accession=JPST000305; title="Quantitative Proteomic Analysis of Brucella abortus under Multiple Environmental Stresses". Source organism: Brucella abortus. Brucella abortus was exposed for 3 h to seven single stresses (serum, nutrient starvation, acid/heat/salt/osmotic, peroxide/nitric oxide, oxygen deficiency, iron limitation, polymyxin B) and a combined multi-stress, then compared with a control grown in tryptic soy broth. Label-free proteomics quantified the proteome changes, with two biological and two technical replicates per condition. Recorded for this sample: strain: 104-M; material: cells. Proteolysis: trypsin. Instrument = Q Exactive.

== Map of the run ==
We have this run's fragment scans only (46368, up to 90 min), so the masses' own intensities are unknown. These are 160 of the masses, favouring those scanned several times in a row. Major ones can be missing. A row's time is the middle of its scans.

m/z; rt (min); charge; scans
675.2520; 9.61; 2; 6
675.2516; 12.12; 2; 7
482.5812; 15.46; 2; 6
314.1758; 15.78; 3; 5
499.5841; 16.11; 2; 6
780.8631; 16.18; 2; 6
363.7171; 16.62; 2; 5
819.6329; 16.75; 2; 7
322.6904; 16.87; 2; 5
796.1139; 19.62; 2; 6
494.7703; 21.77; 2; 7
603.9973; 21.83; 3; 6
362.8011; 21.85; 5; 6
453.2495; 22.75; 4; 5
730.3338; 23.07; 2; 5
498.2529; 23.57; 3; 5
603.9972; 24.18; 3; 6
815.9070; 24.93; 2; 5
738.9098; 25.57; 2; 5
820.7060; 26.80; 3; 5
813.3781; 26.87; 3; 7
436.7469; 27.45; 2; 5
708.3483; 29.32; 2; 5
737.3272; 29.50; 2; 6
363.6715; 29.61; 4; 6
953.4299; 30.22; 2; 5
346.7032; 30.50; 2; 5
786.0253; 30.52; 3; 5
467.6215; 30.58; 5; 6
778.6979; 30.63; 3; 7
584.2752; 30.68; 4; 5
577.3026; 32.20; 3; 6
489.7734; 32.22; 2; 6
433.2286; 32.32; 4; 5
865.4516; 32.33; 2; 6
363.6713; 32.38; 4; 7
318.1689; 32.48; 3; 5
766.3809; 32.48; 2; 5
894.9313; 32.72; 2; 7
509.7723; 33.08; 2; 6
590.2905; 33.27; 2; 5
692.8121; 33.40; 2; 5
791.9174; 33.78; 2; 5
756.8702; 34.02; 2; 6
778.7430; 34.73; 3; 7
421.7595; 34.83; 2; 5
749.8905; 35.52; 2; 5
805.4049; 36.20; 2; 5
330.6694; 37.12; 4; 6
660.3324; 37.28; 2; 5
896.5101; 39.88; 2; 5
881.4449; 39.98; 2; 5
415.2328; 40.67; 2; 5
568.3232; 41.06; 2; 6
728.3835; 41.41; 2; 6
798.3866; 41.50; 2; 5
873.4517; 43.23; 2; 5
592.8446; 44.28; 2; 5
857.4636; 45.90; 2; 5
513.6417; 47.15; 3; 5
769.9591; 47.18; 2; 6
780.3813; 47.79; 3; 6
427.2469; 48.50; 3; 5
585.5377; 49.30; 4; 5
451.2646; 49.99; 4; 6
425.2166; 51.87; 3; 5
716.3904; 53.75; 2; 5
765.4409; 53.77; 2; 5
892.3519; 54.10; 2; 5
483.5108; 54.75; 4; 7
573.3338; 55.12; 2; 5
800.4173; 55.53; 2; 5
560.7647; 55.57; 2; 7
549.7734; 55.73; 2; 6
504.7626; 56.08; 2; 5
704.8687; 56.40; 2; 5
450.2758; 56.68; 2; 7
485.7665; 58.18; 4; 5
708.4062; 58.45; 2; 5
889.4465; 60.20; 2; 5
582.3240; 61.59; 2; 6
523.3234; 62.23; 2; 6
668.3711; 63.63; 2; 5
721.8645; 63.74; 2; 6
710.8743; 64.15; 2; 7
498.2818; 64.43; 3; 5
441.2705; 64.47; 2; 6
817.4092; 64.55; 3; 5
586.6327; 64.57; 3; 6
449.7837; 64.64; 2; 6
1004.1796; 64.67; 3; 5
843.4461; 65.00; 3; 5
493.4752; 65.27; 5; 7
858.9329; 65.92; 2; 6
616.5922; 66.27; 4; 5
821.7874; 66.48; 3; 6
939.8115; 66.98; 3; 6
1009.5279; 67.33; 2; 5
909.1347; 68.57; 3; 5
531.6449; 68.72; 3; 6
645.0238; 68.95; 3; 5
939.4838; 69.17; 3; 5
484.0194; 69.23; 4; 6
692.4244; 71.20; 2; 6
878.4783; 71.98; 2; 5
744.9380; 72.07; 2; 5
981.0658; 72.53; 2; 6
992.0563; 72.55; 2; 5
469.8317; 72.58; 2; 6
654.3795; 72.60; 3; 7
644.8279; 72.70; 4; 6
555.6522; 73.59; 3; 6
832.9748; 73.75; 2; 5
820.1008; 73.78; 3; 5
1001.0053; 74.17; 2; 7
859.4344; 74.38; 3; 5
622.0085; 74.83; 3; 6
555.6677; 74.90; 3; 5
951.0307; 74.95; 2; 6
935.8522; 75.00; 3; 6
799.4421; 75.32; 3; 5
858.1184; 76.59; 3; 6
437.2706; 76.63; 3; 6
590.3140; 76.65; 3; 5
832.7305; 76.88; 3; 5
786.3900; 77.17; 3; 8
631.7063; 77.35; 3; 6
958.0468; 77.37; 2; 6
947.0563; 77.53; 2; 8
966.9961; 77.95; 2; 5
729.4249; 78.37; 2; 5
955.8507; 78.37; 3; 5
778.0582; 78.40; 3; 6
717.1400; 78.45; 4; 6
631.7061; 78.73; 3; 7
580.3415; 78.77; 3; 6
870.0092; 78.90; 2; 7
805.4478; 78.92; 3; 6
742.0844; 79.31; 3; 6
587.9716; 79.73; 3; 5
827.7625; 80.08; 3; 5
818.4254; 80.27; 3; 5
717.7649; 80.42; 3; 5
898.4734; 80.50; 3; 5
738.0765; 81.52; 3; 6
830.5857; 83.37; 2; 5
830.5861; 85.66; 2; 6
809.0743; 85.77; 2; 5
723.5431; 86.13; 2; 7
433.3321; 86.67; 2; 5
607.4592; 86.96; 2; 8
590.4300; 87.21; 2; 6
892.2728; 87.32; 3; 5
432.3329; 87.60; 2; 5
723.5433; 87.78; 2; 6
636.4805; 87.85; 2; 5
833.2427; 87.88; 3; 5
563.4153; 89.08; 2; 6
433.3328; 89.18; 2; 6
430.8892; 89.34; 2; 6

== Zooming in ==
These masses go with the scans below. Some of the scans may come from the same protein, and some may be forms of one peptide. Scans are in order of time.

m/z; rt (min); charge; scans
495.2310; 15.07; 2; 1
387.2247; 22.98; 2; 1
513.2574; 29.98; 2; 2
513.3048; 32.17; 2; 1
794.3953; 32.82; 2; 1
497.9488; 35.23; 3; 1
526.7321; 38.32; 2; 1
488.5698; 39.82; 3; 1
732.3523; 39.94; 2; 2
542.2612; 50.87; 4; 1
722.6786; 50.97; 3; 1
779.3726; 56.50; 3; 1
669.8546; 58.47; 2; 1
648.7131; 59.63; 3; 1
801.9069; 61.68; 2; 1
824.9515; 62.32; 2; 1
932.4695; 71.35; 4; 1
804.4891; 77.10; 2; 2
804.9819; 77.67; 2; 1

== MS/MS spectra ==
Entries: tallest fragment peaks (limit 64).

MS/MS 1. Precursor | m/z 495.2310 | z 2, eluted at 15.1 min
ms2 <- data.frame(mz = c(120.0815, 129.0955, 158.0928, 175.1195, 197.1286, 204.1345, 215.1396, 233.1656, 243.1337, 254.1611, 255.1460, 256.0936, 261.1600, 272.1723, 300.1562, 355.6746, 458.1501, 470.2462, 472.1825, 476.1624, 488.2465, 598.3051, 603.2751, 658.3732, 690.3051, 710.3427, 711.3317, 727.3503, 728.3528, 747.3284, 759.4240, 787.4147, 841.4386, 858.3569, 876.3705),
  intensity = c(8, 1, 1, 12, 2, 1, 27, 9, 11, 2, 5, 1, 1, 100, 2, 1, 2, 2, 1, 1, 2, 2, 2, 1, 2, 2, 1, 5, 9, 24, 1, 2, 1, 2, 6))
Fragment assignments: y(1) 175.1195 | y(2) 272.1723 | y(4) 488.2465 | y(5) 603.2751 | y(6) 690.3051 | y(7) 747.3284 | y(8) 876.3705 | b(2) 243.1337 | b(3) 300.1562 | y(1)-17 158.0928 | y(2)-18 254.1611 | y(2)-17 255.1460 | y(8)-18 858.3569 | a(2) 215.1396
Peptide candidates: {"LEGSDTDPR": "firm"}
Source protein: Protein phosphotransferase ChpT (chpT, Q2YQA5)

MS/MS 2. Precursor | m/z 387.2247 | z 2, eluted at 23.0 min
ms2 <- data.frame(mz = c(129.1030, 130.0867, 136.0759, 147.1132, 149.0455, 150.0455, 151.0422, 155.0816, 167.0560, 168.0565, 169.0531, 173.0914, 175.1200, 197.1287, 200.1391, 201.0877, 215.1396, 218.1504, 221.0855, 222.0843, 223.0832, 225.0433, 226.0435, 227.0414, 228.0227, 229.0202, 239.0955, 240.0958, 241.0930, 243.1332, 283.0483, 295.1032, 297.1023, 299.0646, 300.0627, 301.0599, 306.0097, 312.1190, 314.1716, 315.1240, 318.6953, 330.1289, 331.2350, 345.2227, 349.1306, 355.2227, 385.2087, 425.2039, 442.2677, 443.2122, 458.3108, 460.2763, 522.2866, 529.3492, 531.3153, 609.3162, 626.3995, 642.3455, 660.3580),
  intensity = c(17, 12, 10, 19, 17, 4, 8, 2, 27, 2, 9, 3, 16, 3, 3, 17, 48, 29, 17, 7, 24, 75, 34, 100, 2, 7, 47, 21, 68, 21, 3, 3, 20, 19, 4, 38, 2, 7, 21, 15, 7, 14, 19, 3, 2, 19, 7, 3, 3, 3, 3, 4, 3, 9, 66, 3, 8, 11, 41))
Fragment assignments: y(1) 147.1132 | y(2) 218.1504 | y(3) 331.2350 | y(4) 460.2763 | y(5) 531.3153 | y(6) 660.3580 | b(2) 243.1332 | b(3) 314.1716 | b(4) 443.2122 | y(1)-18 129.1030 | y(1)-17 130.0867 | y(2)-18 200.1391 | y(4)-18 442.2677 | y(6)-18 642.3455 | b(4)-18 425.2039 | a(2) 215.1396 | int(EAE-18) 312.1190 | int(EAE) 330.1289 | int(AELA) 385.2087
Peptide candidates: {"LEAELAK": "firm"}
Source protein: ATP synthase protein I (BruAb1_0406, Q57EY1)

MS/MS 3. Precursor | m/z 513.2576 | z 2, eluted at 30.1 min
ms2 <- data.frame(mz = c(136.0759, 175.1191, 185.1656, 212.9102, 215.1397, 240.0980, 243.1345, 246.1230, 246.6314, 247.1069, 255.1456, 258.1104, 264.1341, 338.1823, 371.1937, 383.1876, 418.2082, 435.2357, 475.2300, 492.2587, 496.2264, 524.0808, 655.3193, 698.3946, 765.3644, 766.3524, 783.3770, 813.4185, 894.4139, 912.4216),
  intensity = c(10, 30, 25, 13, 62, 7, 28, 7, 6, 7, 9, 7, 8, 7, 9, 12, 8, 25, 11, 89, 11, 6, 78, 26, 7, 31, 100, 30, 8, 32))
Fragment assignments: y(1) 175.1191 | y(2) 338.1823 | y(3) 435.2357 | y(4) 492.2587 | y(4)^2+ 246.6314 | y(5) 655.3193 | y(6) 783.3770 | y(7) 912.4216 | b(2) 243.1345 | b(3) 371.1937 | y(3)-17 418.2082 | y(4)-17 475.2300 | y(6)-17 766.3524 | y(7)-18 894.4139 | a(2) 215.1397 | int(EQ-18) 240.0980 | int(EQ) 258.1104 | immonium Y 136.0759
Peptide candidates: {"LEQYGPYR": "firm"}
Source protein: SAM dependent methyltransferase, hypothetical (BruAb1_0147, Q57FM5)

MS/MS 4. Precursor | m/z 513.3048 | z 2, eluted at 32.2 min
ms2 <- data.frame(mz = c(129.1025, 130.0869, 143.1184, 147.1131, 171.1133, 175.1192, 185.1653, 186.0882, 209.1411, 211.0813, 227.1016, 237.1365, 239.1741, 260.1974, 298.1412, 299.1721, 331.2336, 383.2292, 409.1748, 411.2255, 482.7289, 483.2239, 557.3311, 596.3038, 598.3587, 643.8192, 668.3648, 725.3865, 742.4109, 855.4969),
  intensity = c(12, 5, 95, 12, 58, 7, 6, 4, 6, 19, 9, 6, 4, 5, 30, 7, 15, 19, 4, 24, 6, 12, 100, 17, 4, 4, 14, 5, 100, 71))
Fragment assignments: y(1) 147.1131 | y(2) 260.1974 | y(3) 331.2336 | y(5) 557.3311 | y(7) 742.4109 | y(8) 855.4969 | b(2) 171.1133 | y(1)-18 129.1025 | y(1)-17 130.0869 | y(6)-17 668.3648 | y(7)-17 725.3865 | a(2) 143.1184 | int(GQ) 186.0882 | int(PE) 227.1016 | int(PEA) 298.1412 | int(IGQ) 299.1721 | int(PEAI) 411.2255
Peptide candidates: {"AVIGQPEAIK": "firm"}
Source protein: Dephospho-CoA kinase (coaE, Q57AI8)

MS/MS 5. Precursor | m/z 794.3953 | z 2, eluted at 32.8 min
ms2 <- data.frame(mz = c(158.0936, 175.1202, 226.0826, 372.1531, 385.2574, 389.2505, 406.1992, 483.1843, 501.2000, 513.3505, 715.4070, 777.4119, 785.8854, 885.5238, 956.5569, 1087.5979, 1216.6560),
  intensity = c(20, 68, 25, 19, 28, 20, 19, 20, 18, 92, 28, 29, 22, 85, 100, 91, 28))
Fragment assignments: y(1) 175.1202 | y(3) 385.2574 | y(4) 513.3505 | y(6) 715.4070 | y(8) 885.5238 | y(9) 956.5569 | y(10) 1087.5979 | y(11) 1216.6560 | b(3) 372.1531 | b(4) 501.2000 | y(1)-17 158.0936 | b(2)-18 226.0826 | b(4)-18 483.1843 | parent-17^2+ 785.8854
Peptide candidates: {"ENQEMAGLSDKPIR": "firm"}
Source protein: SAM dependent methyltransferase, hypothetical (BruAb1_0147, Q57FM5)

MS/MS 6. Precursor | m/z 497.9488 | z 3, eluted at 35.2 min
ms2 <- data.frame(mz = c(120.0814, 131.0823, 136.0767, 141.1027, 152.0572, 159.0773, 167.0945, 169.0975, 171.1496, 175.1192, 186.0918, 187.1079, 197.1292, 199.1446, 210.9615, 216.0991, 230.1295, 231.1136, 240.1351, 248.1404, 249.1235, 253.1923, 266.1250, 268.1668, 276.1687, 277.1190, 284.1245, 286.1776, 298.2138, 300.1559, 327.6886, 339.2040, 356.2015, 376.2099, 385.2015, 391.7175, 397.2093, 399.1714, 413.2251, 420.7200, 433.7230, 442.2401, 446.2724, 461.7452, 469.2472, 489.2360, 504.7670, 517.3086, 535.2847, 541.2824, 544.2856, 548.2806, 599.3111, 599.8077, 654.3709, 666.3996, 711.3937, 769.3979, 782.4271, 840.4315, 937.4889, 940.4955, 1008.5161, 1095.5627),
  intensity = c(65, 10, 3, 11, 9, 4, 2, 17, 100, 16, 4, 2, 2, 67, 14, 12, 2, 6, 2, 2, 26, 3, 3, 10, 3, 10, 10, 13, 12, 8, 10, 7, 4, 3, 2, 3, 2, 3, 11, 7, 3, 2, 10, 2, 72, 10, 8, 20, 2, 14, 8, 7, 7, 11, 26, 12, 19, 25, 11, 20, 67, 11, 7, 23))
Fragment assignments: y(1) 175.1192 | y(2) 276.1687 | y(3) 413.2251 | y(4) 541.2824 | y(5) 654.3709 | y(5)^2+ 327.6886 | y(6) 769.3979 | y(6)^2+ 385.2015 | y(7) 840.4315 | y(7)^2+ 420.7200 | y(8) 937.4889 | y(8)^2+ 469.2472 | y(9) 1008.5161 | y(9)^2+ 504.7670 | y(10) 1095.5627 | y(10)^2+ 548.2806 | b(2) 199.1446 | b(3) 298.2138 | a(2) 171.1496 | int(SA-28) 131.0823 | int(AP-28) 141.1027 | int(SA) 159.0773 | int(AP) 169.0975 | int(VS) 187.1079 | int(APA) 240.1351 | int(QH) 266.1250 | int(VVS-18) 268.1668 | int(PAD) 284.1245 | int(VVS) 286.1776 | int(ADI) 300.1559 | int(PADI) 397.2093
Peptide candidates: {"VVVVSAPADIQHTR": "firm"}
Source protein: Dephospho-CoA kinase (coaE, Q57AI8)

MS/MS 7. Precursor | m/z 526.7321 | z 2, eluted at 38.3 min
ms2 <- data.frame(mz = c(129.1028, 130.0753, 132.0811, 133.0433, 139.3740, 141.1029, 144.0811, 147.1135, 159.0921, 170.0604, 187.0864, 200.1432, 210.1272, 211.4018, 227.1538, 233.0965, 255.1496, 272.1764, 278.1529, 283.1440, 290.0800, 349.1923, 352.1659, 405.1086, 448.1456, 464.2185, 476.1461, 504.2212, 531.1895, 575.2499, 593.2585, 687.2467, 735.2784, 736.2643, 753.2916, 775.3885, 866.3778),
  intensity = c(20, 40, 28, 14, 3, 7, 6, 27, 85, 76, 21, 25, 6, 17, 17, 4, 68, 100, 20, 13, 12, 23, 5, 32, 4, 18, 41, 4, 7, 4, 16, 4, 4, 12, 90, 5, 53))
Fragment assignments: y(1) 147.1135 | y(2) 278.1529 | y(3) 349.1923 | y(4) 464.2185 | y(5) 593.2585 | y(6) 753.2916 | y(7) 866.3778 | y(1)-18 129.1028 | y(5)-18 575.2499 | y(6)-18 735.2784 | y(6)-17 736.2643 | a(2) 272.1764 | int(C(+57.02)E) 290.0800 | int(C(+57.02)ED) 405.1086 | int(C(+57.02)EDA) 476.1461 | immonium C(cam) 133.0433 | immonium W 159.0921
Peptide candidates: {"WIC(+57.02)EDAMK": "firm"}
Source protein: SAM dependent methyltransferase, hypothetical (BruAb1_0147, Q57FM5)

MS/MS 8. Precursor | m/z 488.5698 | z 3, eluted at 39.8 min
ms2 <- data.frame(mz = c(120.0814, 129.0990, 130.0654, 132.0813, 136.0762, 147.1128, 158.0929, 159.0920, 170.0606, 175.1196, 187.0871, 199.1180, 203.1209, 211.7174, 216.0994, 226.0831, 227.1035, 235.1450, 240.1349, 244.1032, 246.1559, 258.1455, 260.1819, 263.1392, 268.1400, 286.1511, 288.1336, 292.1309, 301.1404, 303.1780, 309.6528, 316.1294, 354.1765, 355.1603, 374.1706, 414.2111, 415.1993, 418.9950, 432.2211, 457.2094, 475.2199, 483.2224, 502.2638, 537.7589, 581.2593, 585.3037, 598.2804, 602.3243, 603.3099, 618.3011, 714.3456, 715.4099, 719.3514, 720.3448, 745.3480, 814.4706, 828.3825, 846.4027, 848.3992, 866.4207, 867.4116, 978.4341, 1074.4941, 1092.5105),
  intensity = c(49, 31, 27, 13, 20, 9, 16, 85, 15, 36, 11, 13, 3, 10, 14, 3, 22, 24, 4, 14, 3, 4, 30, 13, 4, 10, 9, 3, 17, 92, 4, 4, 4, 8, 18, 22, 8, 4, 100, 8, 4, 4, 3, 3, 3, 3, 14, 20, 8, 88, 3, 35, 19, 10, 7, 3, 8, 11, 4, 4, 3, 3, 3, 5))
Fragment assignments: y(1) 175.1196 | y(2) 246.1559 | y(3) 303.1780 | y(4) 432.2211 | y(5) 618.3011 | y(5)^2+ 309.6528 | y(6) 719.3514 | y(7) 866.4207 | y(9) 1092.5105 | b(5) 598.2804 | b(6) 745.3480 | b(7) 846.4027 | b(9)^2+ 581.2593 | y(1)-17 158.0929 | y(3)-17 286.1511 | y(4)-18 414.2111 | y(4)-17 415.1993 | y(5)-17^2+ 301.1404 | y(7)-18 848.3992 | y(8)-17 978.4341 | y(9)-18 1074.4941 | y(9)-18^2+ 537.7589 | b(2)-18 226.0831 | b(3)-18 354.1765 | b(3)-17 355.1603 | b(7)-18 828.3825 | a(2) 216.0994 | int(PE) 227.1035 | int(EK-18) 240.1349 | int(EK) 258.1455 | int(TW) 288.1336 | int(WE) 316.1294 | int(PEF) 374.1706 | int(PEFT) 475.2199 | int(KPEF) 502.2638 | immonium F 120.0814 | immonium W 159.0920
Peptide candidates: {"NEKPEFTWEGAR": "firm"}
Source protein: Protein phosphotransferase ChpT (chpT, Q2YQA5)

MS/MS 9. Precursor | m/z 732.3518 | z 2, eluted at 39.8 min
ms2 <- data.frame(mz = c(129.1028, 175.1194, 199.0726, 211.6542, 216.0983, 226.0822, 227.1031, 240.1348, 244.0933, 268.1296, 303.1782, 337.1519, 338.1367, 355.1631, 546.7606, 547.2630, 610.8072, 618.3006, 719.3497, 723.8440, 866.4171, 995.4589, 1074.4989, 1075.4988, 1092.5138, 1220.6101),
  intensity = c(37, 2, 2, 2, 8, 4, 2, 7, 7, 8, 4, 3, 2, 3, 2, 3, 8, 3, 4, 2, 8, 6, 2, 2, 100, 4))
Same neutral mass as scan 8, in a different charge state and at about the same time. Recurring here: scan 8's y(1), y(3), y(5), y(6), y(7) and y(9).
Fragment assignments: y(1) 175.1194 | y(3) 303.1782 | y(5) 618.3006 | y(6) 719.3497 | y(7) 866.4171 | y(8) 995.4589 | y(9) 1092.5138 | y(9)^2+ 546.7606 | y(10) 1220.6101 | y(10)^2+ 610.8072 | b(2) 244.0933 | y(9)-18 1074.4989 | b(2)-18 226.0822 | b(3)-17 355.1631 | a(2) 216.0983 | parent-17^2+ 723.8440 | int(PE) 227.1031 | y(9)-18 isotope 1075.4988
Peptide candidates: {"NEKPEFTWEGAR": "firm"}
Source protein: Protein phosphotransferase ChpT (chpT, Q2YQA5)

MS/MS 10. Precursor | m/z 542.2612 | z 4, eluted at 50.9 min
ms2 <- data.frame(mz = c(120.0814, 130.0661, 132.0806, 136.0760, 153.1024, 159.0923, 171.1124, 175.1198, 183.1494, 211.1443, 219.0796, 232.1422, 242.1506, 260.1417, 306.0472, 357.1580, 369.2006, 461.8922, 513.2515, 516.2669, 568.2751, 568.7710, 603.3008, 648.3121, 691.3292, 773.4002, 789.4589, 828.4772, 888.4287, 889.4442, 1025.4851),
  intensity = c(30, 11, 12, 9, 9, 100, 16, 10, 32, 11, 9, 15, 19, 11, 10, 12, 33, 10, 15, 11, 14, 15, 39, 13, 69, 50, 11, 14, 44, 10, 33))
Fragment assignments: y(1) 175.1198 | y(2) 232.1422 | y(3) 369.2006 | y(4) 516.2669 | y(5) 603.3008 | y(7) 773.4002 | y(8) 888.4287 | y(9) 1025.4851 | y(9)^2+ 513.2515 | y(12)^2+ 691.3292 | y(10)-18^2+ 568.2751 | y(10)-17^2+ 568.7710 | a(2) 171.1124 | int(PL-28) 183.1494 | int(PL) 211.1443 | int(PMQ) 357.1580 | immonium F 120.0814 | immonium W 159.0923
Peptide candidates: {"TPLGETWPMQHDGISFHGR": "firm"}
Source protein: SAM dependent methyltransferase, hypothetical (BruAb1_0147, Q57FM5)

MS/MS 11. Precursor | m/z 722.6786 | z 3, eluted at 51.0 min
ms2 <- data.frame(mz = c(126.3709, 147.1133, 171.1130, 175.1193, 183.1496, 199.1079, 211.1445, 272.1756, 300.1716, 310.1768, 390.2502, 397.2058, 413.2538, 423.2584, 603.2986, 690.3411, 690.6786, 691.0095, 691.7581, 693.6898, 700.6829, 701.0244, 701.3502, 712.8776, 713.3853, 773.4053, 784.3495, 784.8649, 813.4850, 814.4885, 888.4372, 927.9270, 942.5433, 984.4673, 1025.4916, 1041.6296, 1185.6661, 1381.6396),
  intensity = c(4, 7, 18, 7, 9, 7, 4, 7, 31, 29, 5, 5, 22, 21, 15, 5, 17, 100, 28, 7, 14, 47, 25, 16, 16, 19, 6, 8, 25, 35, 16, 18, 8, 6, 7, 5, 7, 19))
The same neutral mass as scan 10, in a different charge state and at about the same time. Recurring here: that scan's y(1), y(5), y(7), y(8) and y(9).
Fragment assignments: y(1) 175.1193 | y(5) 603.2986 | y(7) 773.4053 | y(8) 888.4372 | y(9) 1025.4916 | y(12) 1381.6396 | y(16)^2+ 927.9270 | y(17)^2+ 984.4673 | b(2) 199.1079 | a(2) 171.1130 | int(PLGE) 397.2058
Peptide candidates: {"TPLGETWPMQHDGISFHGR": "firm"}
Source protein: SAM dependent methyltransferase, hypothetical (BruAb1_0147, Q57FM5)

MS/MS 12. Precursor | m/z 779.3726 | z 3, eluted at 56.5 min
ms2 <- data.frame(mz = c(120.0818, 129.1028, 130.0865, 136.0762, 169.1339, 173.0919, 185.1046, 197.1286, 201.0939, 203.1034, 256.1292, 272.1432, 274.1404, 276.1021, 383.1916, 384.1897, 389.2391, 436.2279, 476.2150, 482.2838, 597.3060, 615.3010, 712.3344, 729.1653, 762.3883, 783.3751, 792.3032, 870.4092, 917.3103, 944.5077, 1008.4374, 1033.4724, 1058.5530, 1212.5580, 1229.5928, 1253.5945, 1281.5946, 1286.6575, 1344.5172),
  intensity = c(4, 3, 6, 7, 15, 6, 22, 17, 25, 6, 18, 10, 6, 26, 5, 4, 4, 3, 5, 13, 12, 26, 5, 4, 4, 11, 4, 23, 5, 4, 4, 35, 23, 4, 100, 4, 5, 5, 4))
Fragment assignments: y(4) 482.2838 | y(5) 597.3060 | y(6) 712.3344 | y(7) 783.3751 | y(8) 870.4092 | y(9) 1033.4724 | y(11) 1229.5928 | y(11)^2+ 615.3010 | b(2) 203.1034 | b(3) 274.1404 | b(11) 1008.4374 | y(11)-17 1212.5580 | b(3)-18 256.1292 | b(5)-18 384.1897 | int(VP-28) 169.1339 | int(TA) 173.0919 | int(VP) 197.1286 | immonium F 120.0818 | immonium Y 136.0762
Peptide candidates: {"TTAAGMFAEAGVPVYSADDAVHR": "good"}
Source protein: Dephospho-CoA kinase (coaE, Q57AI8)

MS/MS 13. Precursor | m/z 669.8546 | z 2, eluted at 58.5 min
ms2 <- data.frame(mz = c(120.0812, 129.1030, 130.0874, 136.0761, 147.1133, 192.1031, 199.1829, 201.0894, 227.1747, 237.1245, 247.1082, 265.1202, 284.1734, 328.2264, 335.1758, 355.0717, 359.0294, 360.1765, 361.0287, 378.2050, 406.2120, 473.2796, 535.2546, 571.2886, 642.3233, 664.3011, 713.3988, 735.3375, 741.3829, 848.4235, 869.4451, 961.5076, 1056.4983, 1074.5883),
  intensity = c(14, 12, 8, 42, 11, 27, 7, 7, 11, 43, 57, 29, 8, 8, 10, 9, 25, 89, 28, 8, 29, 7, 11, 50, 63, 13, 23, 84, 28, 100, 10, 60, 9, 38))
Fragment assignments: y(1) 147.1133 | y(3) 335.1758 | y(4) 406.2120 | y(5) 535.2546 | y(6) 664.3011 | y(7) 735.3375 | y(8) 848.4235 | y(9) 961.5076 | y(10) 1074.5883 | b(2) 265.1202 | b(3) 378.2050 | y(1)-18 129.1030 | y(1)-17 130.0874 | b(2)-18 247.1082 | b(4)-18 473.2796 | a(2) 237.1245 | int(LL-28) 199.1829 | int(AE) 201.0894 | int(LL) 227.1747 | int(TLL) 328.2264 | immonium Y 136.0761
Peptide candidates: {"YTLLLAEEAGMK": "firm"}
Source protein: Protein phosphotransferase ChpT (chpT, Q2YQA5)

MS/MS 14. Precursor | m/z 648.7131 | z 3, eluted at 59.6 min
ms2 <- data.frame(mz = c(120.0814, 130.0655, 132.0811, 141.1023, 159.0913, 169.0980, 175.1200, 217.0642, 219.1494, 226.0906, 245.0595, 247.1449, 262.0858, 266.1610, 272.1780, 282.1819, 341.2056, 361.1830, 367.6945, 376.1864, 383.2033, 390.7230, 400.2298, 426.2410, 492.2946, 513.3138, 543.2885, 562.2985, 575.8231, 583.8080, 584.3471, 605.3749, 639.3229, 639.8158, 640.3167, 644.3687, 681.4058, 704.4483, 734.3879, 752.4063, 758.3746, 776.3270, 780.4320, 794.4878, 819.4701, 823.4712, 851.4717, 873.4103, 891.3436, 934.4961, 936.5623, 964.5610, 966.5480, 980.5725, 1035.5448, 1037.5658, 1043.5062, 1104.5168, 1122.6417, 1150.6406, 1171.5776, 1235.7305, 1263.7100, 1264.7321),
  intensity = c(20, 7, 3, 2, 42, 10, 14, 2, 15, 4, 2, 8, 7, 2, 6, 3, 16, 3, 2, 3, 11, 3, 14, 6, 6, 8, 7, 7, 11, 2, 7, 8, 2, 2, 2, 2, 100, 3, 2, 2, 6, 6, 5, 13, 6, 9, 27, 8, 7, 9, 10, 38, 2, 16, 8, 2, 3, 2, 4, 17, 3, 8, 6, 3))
Fragment assignments: y(1) 175.1200 | y(3) 400.2298 | y(4) 513.3138 | y(5) 584.3471 | y(6) 681.4058 | y(6)^2+ 341.2056 | y(7) 794.4878 | y(8) 980.5725 | b(7) 780.4320 | b(7)^2+ 390.7230 | b(8) 851.4717 | b(8)^2+ 426.2410 | b(9) 964.5610 | b(10) 1150.6406 | b(10)^2+ 575.8231 | b(11) 1263.7100 | y(3)-17 383.2033 | a(9) 936.5623 | a(10) 1122.6417 | a(11) 1235.7305 | int(PA-28) 141.1023 | int(PA) 169.0980 | int(LPA) 282.1819 | immonium W 159.0913
Peptide candidates: {"IVRPEGQAIWLPALPQR": "firm"}
Source protein: SAM dependent methyltransferase, hypothetical (BruAb1_0147, Q57FM5)

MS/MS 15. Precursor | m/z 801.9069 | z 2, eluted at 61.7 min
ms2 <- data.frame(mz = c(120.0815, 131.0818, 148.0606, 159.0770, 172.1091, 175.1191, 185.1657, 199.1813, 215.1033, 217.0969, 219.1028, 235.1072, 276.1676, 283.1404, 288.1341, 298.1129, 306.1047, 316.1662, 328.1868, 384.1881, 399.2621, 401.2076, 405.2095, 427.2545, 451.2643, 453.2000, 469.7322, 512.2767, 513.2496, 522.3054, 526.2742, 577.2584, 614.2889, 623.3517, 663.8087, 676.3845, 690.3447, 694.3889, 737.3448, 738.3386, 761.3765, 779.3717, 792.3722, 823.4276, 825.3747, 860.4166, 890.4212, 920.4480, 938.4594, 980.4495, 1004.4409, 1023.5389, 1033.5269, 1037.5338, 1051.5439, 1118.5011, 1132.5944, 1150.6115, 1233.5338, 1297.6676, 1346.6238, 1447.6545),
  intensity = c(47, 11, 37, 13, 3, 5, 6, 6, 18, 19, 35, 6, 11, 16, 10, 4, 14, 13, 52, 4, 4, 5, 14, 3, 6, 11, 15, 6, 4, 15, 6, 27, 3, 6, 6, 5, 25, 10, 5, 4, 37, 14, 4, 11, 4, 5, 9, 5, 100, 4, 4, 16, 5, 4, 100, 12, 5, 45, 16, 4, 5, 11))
Fragment assignments: y(1) 148.0606 | y(4) 453.2000 | y(9) 980.4495 | b(4) 451.2643 | b(5) 522.3054 | b(6) 623.3517 | b(7) 694.3889 | b(8) 823.4276 | b(9) 938.4594 | b(9)^2+ 469.7322 | b(10) 1051.5439 | b(10)^2+ 526.2742 | b(11) 1150.6115 | b(12) 1297.6676 | b(7)-18 676.3845 | b(9)-18 920.4480 | b(10)-18 1033.5269 | b(11)-18 1132.5944 | int(SA-28) 131.0818 | int(SA) 159.0770 | int(FS-18) 217.0969 | int(FS) 235.1072 | int(DIV) 328.1868 | immonium F 120.0815
Peptide candidates: {"ISIHATAEDIVFSAE": "firm"}
Source protein: Protein phosphotransferase ChpT (chpT, Q2YQA5)

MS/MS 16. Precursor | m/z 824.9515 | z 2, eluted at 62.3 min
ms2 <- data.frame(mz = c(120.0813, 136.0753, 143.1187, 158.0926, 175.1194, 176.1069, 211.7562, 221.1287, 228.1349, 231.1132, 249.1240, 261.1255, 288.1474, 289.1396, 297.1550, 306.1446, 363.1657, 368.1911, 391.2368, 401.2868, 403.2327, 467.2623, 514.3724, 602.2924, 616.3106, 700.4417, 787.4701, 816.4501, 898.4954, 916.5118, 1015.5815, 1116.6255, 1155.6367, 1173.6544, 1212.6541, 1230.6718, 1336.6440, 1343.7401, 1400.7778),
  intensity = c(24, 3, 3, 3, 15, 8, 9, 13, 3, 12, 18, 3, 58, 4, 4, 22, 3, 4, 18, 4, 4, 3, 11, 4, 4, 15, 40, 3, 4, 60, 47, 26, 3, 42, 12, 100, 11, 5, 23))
Fragment assignments: y(1) 175.1194 | y(3) 401.2868 | y(4) 514.3724 | y(6) 700.4417 | y(7) 787.4701 | y(8) 916.5118 | y(9) 1015.5815 | y(10) 1116.6255 | y(11) 1173.6544 | y(12) 1230.6718 | y(14) 1400.7778 | b(2) 249.1240 | b(3) 306.1446 | y(1)-17 158.0926 | y(8)-18 898.4954 | y(11)-18 1155.6367 | y(12)-18 1212.6541 | b(2)-18 231.1132 | b(7)-18 616.3106 | a(2) 221.1287 | int(GLG) 228.1349 | immonium F 120.0813
Peptide candidates: {"FTGLGGTVESGELILR": "firm"}
Source protein: SAM dependent methyltransferase, hypothetical (BruAb1_0147, Q57FM5)

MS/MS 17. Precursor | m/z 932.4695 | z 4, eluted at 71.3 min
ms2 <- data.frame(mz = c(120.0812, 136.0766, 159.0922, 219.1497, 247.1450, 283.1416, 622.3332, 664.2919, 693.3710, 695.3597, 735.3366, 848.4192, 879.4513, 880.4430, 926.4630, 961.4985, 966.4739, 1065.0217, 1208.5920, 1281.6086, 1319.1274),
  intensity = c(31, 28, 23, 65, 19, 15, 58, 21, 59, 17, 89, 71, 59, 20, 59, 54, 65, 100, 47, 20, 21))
Compared with scan 13, this peptide measures about 2388.15 Da heavier. Recurring here: scan 13's y(6), y(7), y(8) and y(9).
Fragment assignments: y(6) 664.2919 | y(7) 735.3366 | y(8) 848.4192 | y(9) 961.4985 | b(9) 926.4630 | b(12) 1281.6086 | b(20)^2+ 1065.0217 | b(5)-18 622.3332 | immonium F 120.0812 | immonium Y 136.0766
Peptide candidates: {"FLELHSGAAPEEPIDAHSVQPYYTLLLAEEAGMK": "tentative"}
Source protein: Protein phosphotransferase ChpT (chpT, Q2YQA5), if the peptide is right

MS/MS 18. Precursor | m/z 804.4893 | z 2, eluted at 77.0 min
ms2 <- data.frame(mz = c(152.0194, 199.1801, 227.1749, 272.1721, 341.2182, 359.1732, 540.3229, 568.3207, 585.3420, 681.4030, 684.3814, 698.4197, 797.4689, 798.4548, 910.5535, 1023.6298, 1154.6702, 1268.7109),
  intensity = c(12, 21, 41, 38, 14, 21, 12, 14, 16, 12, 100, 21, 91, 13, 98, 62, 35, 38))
Fragment assignments: y(2) 272.1721 | y(7) 684.3814 | y(8) 797.4689 | y(9) 910.5535 | y(10) 1023.6298 | y(11) 1154.6702 | y(12) 1268.7109 | b(2) 227.1749 | b(5) 585.3420 | b(6) 698.4197 | b(5)-17 568.3207 | b(6)-17 681.4030 | a(2) 199.1801 | int(LLN) 341.2182 | int(LNM) 359.1732
Peptide candidates: {"LLLNMLLIGNGAIPR": "firm"}
Source protein: Protein phosphotransferase ChpT (chpT, Q2YQA5)

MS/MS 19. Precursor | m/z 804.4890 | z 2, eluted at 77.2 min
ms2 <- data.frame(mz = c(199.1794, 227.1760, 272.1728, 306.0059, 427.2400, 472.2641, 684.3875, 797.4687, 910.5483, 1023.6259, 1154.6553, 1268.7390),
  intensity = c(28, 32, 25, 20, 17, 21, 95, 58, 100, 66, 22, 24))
Same precursor as scan 18 and at about the same time. Recurring here: scan 18's b(2), y(2), y(7), y(8), y(9), y(10), y(11) and y(12).
Fragment assignments: y(2) 272.1728 | y(7) 684.3875 | y(8) 797.4687 | y(9) 910.5483 | y(10) 1023.6259 | y(11) 1154.6553 | y(12) 1268.7390 | b(2) 227.1760 | a(2) 199.1794 | int(LLNM) 472.2641
Peptide candidates: {"LLLNMLLIGNGAIPR": "firm"}
Source protein: Protein phosphotransferase ChpT (chpT, Q2YQA5)

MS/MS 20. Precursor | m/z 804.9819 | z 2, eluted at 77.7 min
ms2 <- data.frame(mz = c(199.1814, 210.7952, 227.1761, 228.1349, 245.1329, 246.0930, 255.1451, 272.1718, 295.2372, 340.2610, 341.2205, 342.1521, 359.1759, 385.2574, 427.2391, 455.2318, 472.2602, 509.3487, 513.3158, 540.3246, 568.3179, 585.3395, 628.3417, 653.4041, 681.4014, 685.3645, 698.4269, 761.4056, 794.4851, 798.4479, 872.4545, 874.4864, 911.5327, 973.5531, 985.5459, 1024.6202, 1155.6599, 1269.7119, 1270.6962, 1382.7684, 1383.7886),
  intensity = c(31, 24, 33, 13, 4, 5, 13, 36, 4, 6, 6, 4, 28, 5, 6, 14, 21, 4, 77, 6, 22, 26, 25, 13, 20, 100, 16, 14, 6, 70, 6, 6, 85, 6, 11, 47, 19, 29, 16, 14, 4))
Relative to scan 18, the neutral mass is about 0.99 Da heavier. Recurring here: that scan's b(2), b(5), b(6) and y(2). Moved by the same mass: scan 18's y(7) to 685.3645, y(8) to 798.4479, y(9) to 911.5327, y(10) to 1024.6202, y(11) to 1155.6599.
Fragment assignments: y(2) 272.1718 | y(3) 385.2574 | y(5) 513.3158 | y(6) 628.3417 | y(7) 685.3645 | y(8) 798.4479 | y(9) 911.5327 | y(10) 1024.6202 | y(11) 1155.6599 | y(12) 1269.7119 | b(2) 227.1761 | b(3) 340.2610 | b(5) 585.3395 | b(6) 698.4269 | y(2)-17 255.1451 | b(5)-17 568.3179 | b(6)-17 681.4014 | b(7)-17 794.4851 | a(2) 199.1814 | int(LN) 228.1349 | int(ML) 245.1329 | int(NM) 246.0930 | int(LLN) 341.2205 | int(LNM) 359.1759 | int(LLNM) 472.2602
Peptide candidates: {"LLLNMLLIGN(+0.98)GAIPR": "firm"}
Source protein: Protein phosphotransferase ChpT (chpT, Q2YQA5)

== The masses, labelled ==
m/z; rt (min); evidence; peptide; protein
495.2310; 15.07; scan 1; LEGSDTDPR; chpT
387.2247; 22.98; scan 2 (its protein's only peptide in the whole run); LEAELAK; ATP synthase protein I (Q57EY1) (rests on one peptide)
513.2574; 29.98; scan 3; LEQYGPYR; SAM dependent methyltransferase, hypothetical (Q57FM5)
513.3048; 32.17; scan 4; AVIGQPEAIK; coaE
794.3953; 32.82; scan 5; ENQEMAGLSDKPIR; SAM dependent methyltransferase, hypothetical (Q57FM5)
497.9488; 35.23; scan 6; VVVVSAPADIQHTR; coaE
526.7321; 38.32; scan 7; WIC(+57.02)EDAMK; SAM dependent methyltransferase, hypothetical (Q57FM5)
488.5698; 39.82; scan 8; NEKPEFTWEGAR; chpT
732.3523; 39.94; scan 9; NEKPEFTWEGAR; chpT
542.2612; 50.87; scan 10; TPLGETWPMQHDGISFHGR; SAM dependent methyltransferase, hypothetical (Q57FM5)
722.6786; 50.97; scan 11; TPLGETWPMQHDGISFHGR; SAM dependent methyltransferase, hypothetical (Q57FM5)
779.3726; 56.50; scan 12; TTAAGMFAEAGVPVYSADDAVHR; coaE
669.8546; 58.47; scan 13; YTLLLAEEAGMK; chpT
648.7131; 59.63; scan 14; IVRPEGQAIWLPALPQR; SAM dependent methyltransferase, hypothetical (Q57FM5)
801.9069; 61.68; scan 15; ISIHATAEDIVFSAE; chpT
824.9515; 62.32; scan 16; FTGLGGTVESGELILR; SAM dependent methyltransferase, hypothetical (Q57FM5)
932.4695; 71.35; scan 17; FLELHSGAAPEEPIDAHSVQPYYTLLLAEEAGMK (uncertain); chpT, if the peptide is right
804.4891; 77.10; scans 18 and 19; LLLNMLLIGNGAIPR; chpT
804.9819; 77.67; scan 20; LLLNMLLIGN(+0.98)GAIPR; chpT

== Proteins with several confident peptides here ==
- Scans 1, 8, 9, 13, 15, 18, 19 and 20: 5 peptides of Protein phosphotransferase ChpT (chpT, Q2YQA5). These scans cover residues 94-105, 115-129, 137-145 and 183-209 of its 209 residues. Scan 17 may belong here too.
- Scans 3, 5, 7, 10, 11, 14 and 16: 6 peptides of SAM dependent methyltransferase, hypothetical (BruAb1_0147, Q57FM5). These scans cover residues 105-129, 155-173, 245-266 and 343-358 of its 381 residues.
- Scans 4, 6 and 12: 3 peptides of Dephospho-CoA kinase (coaE, Q57AI8). These scans cover residues 15-37, 68-77 and 125-138 of its 200 residues.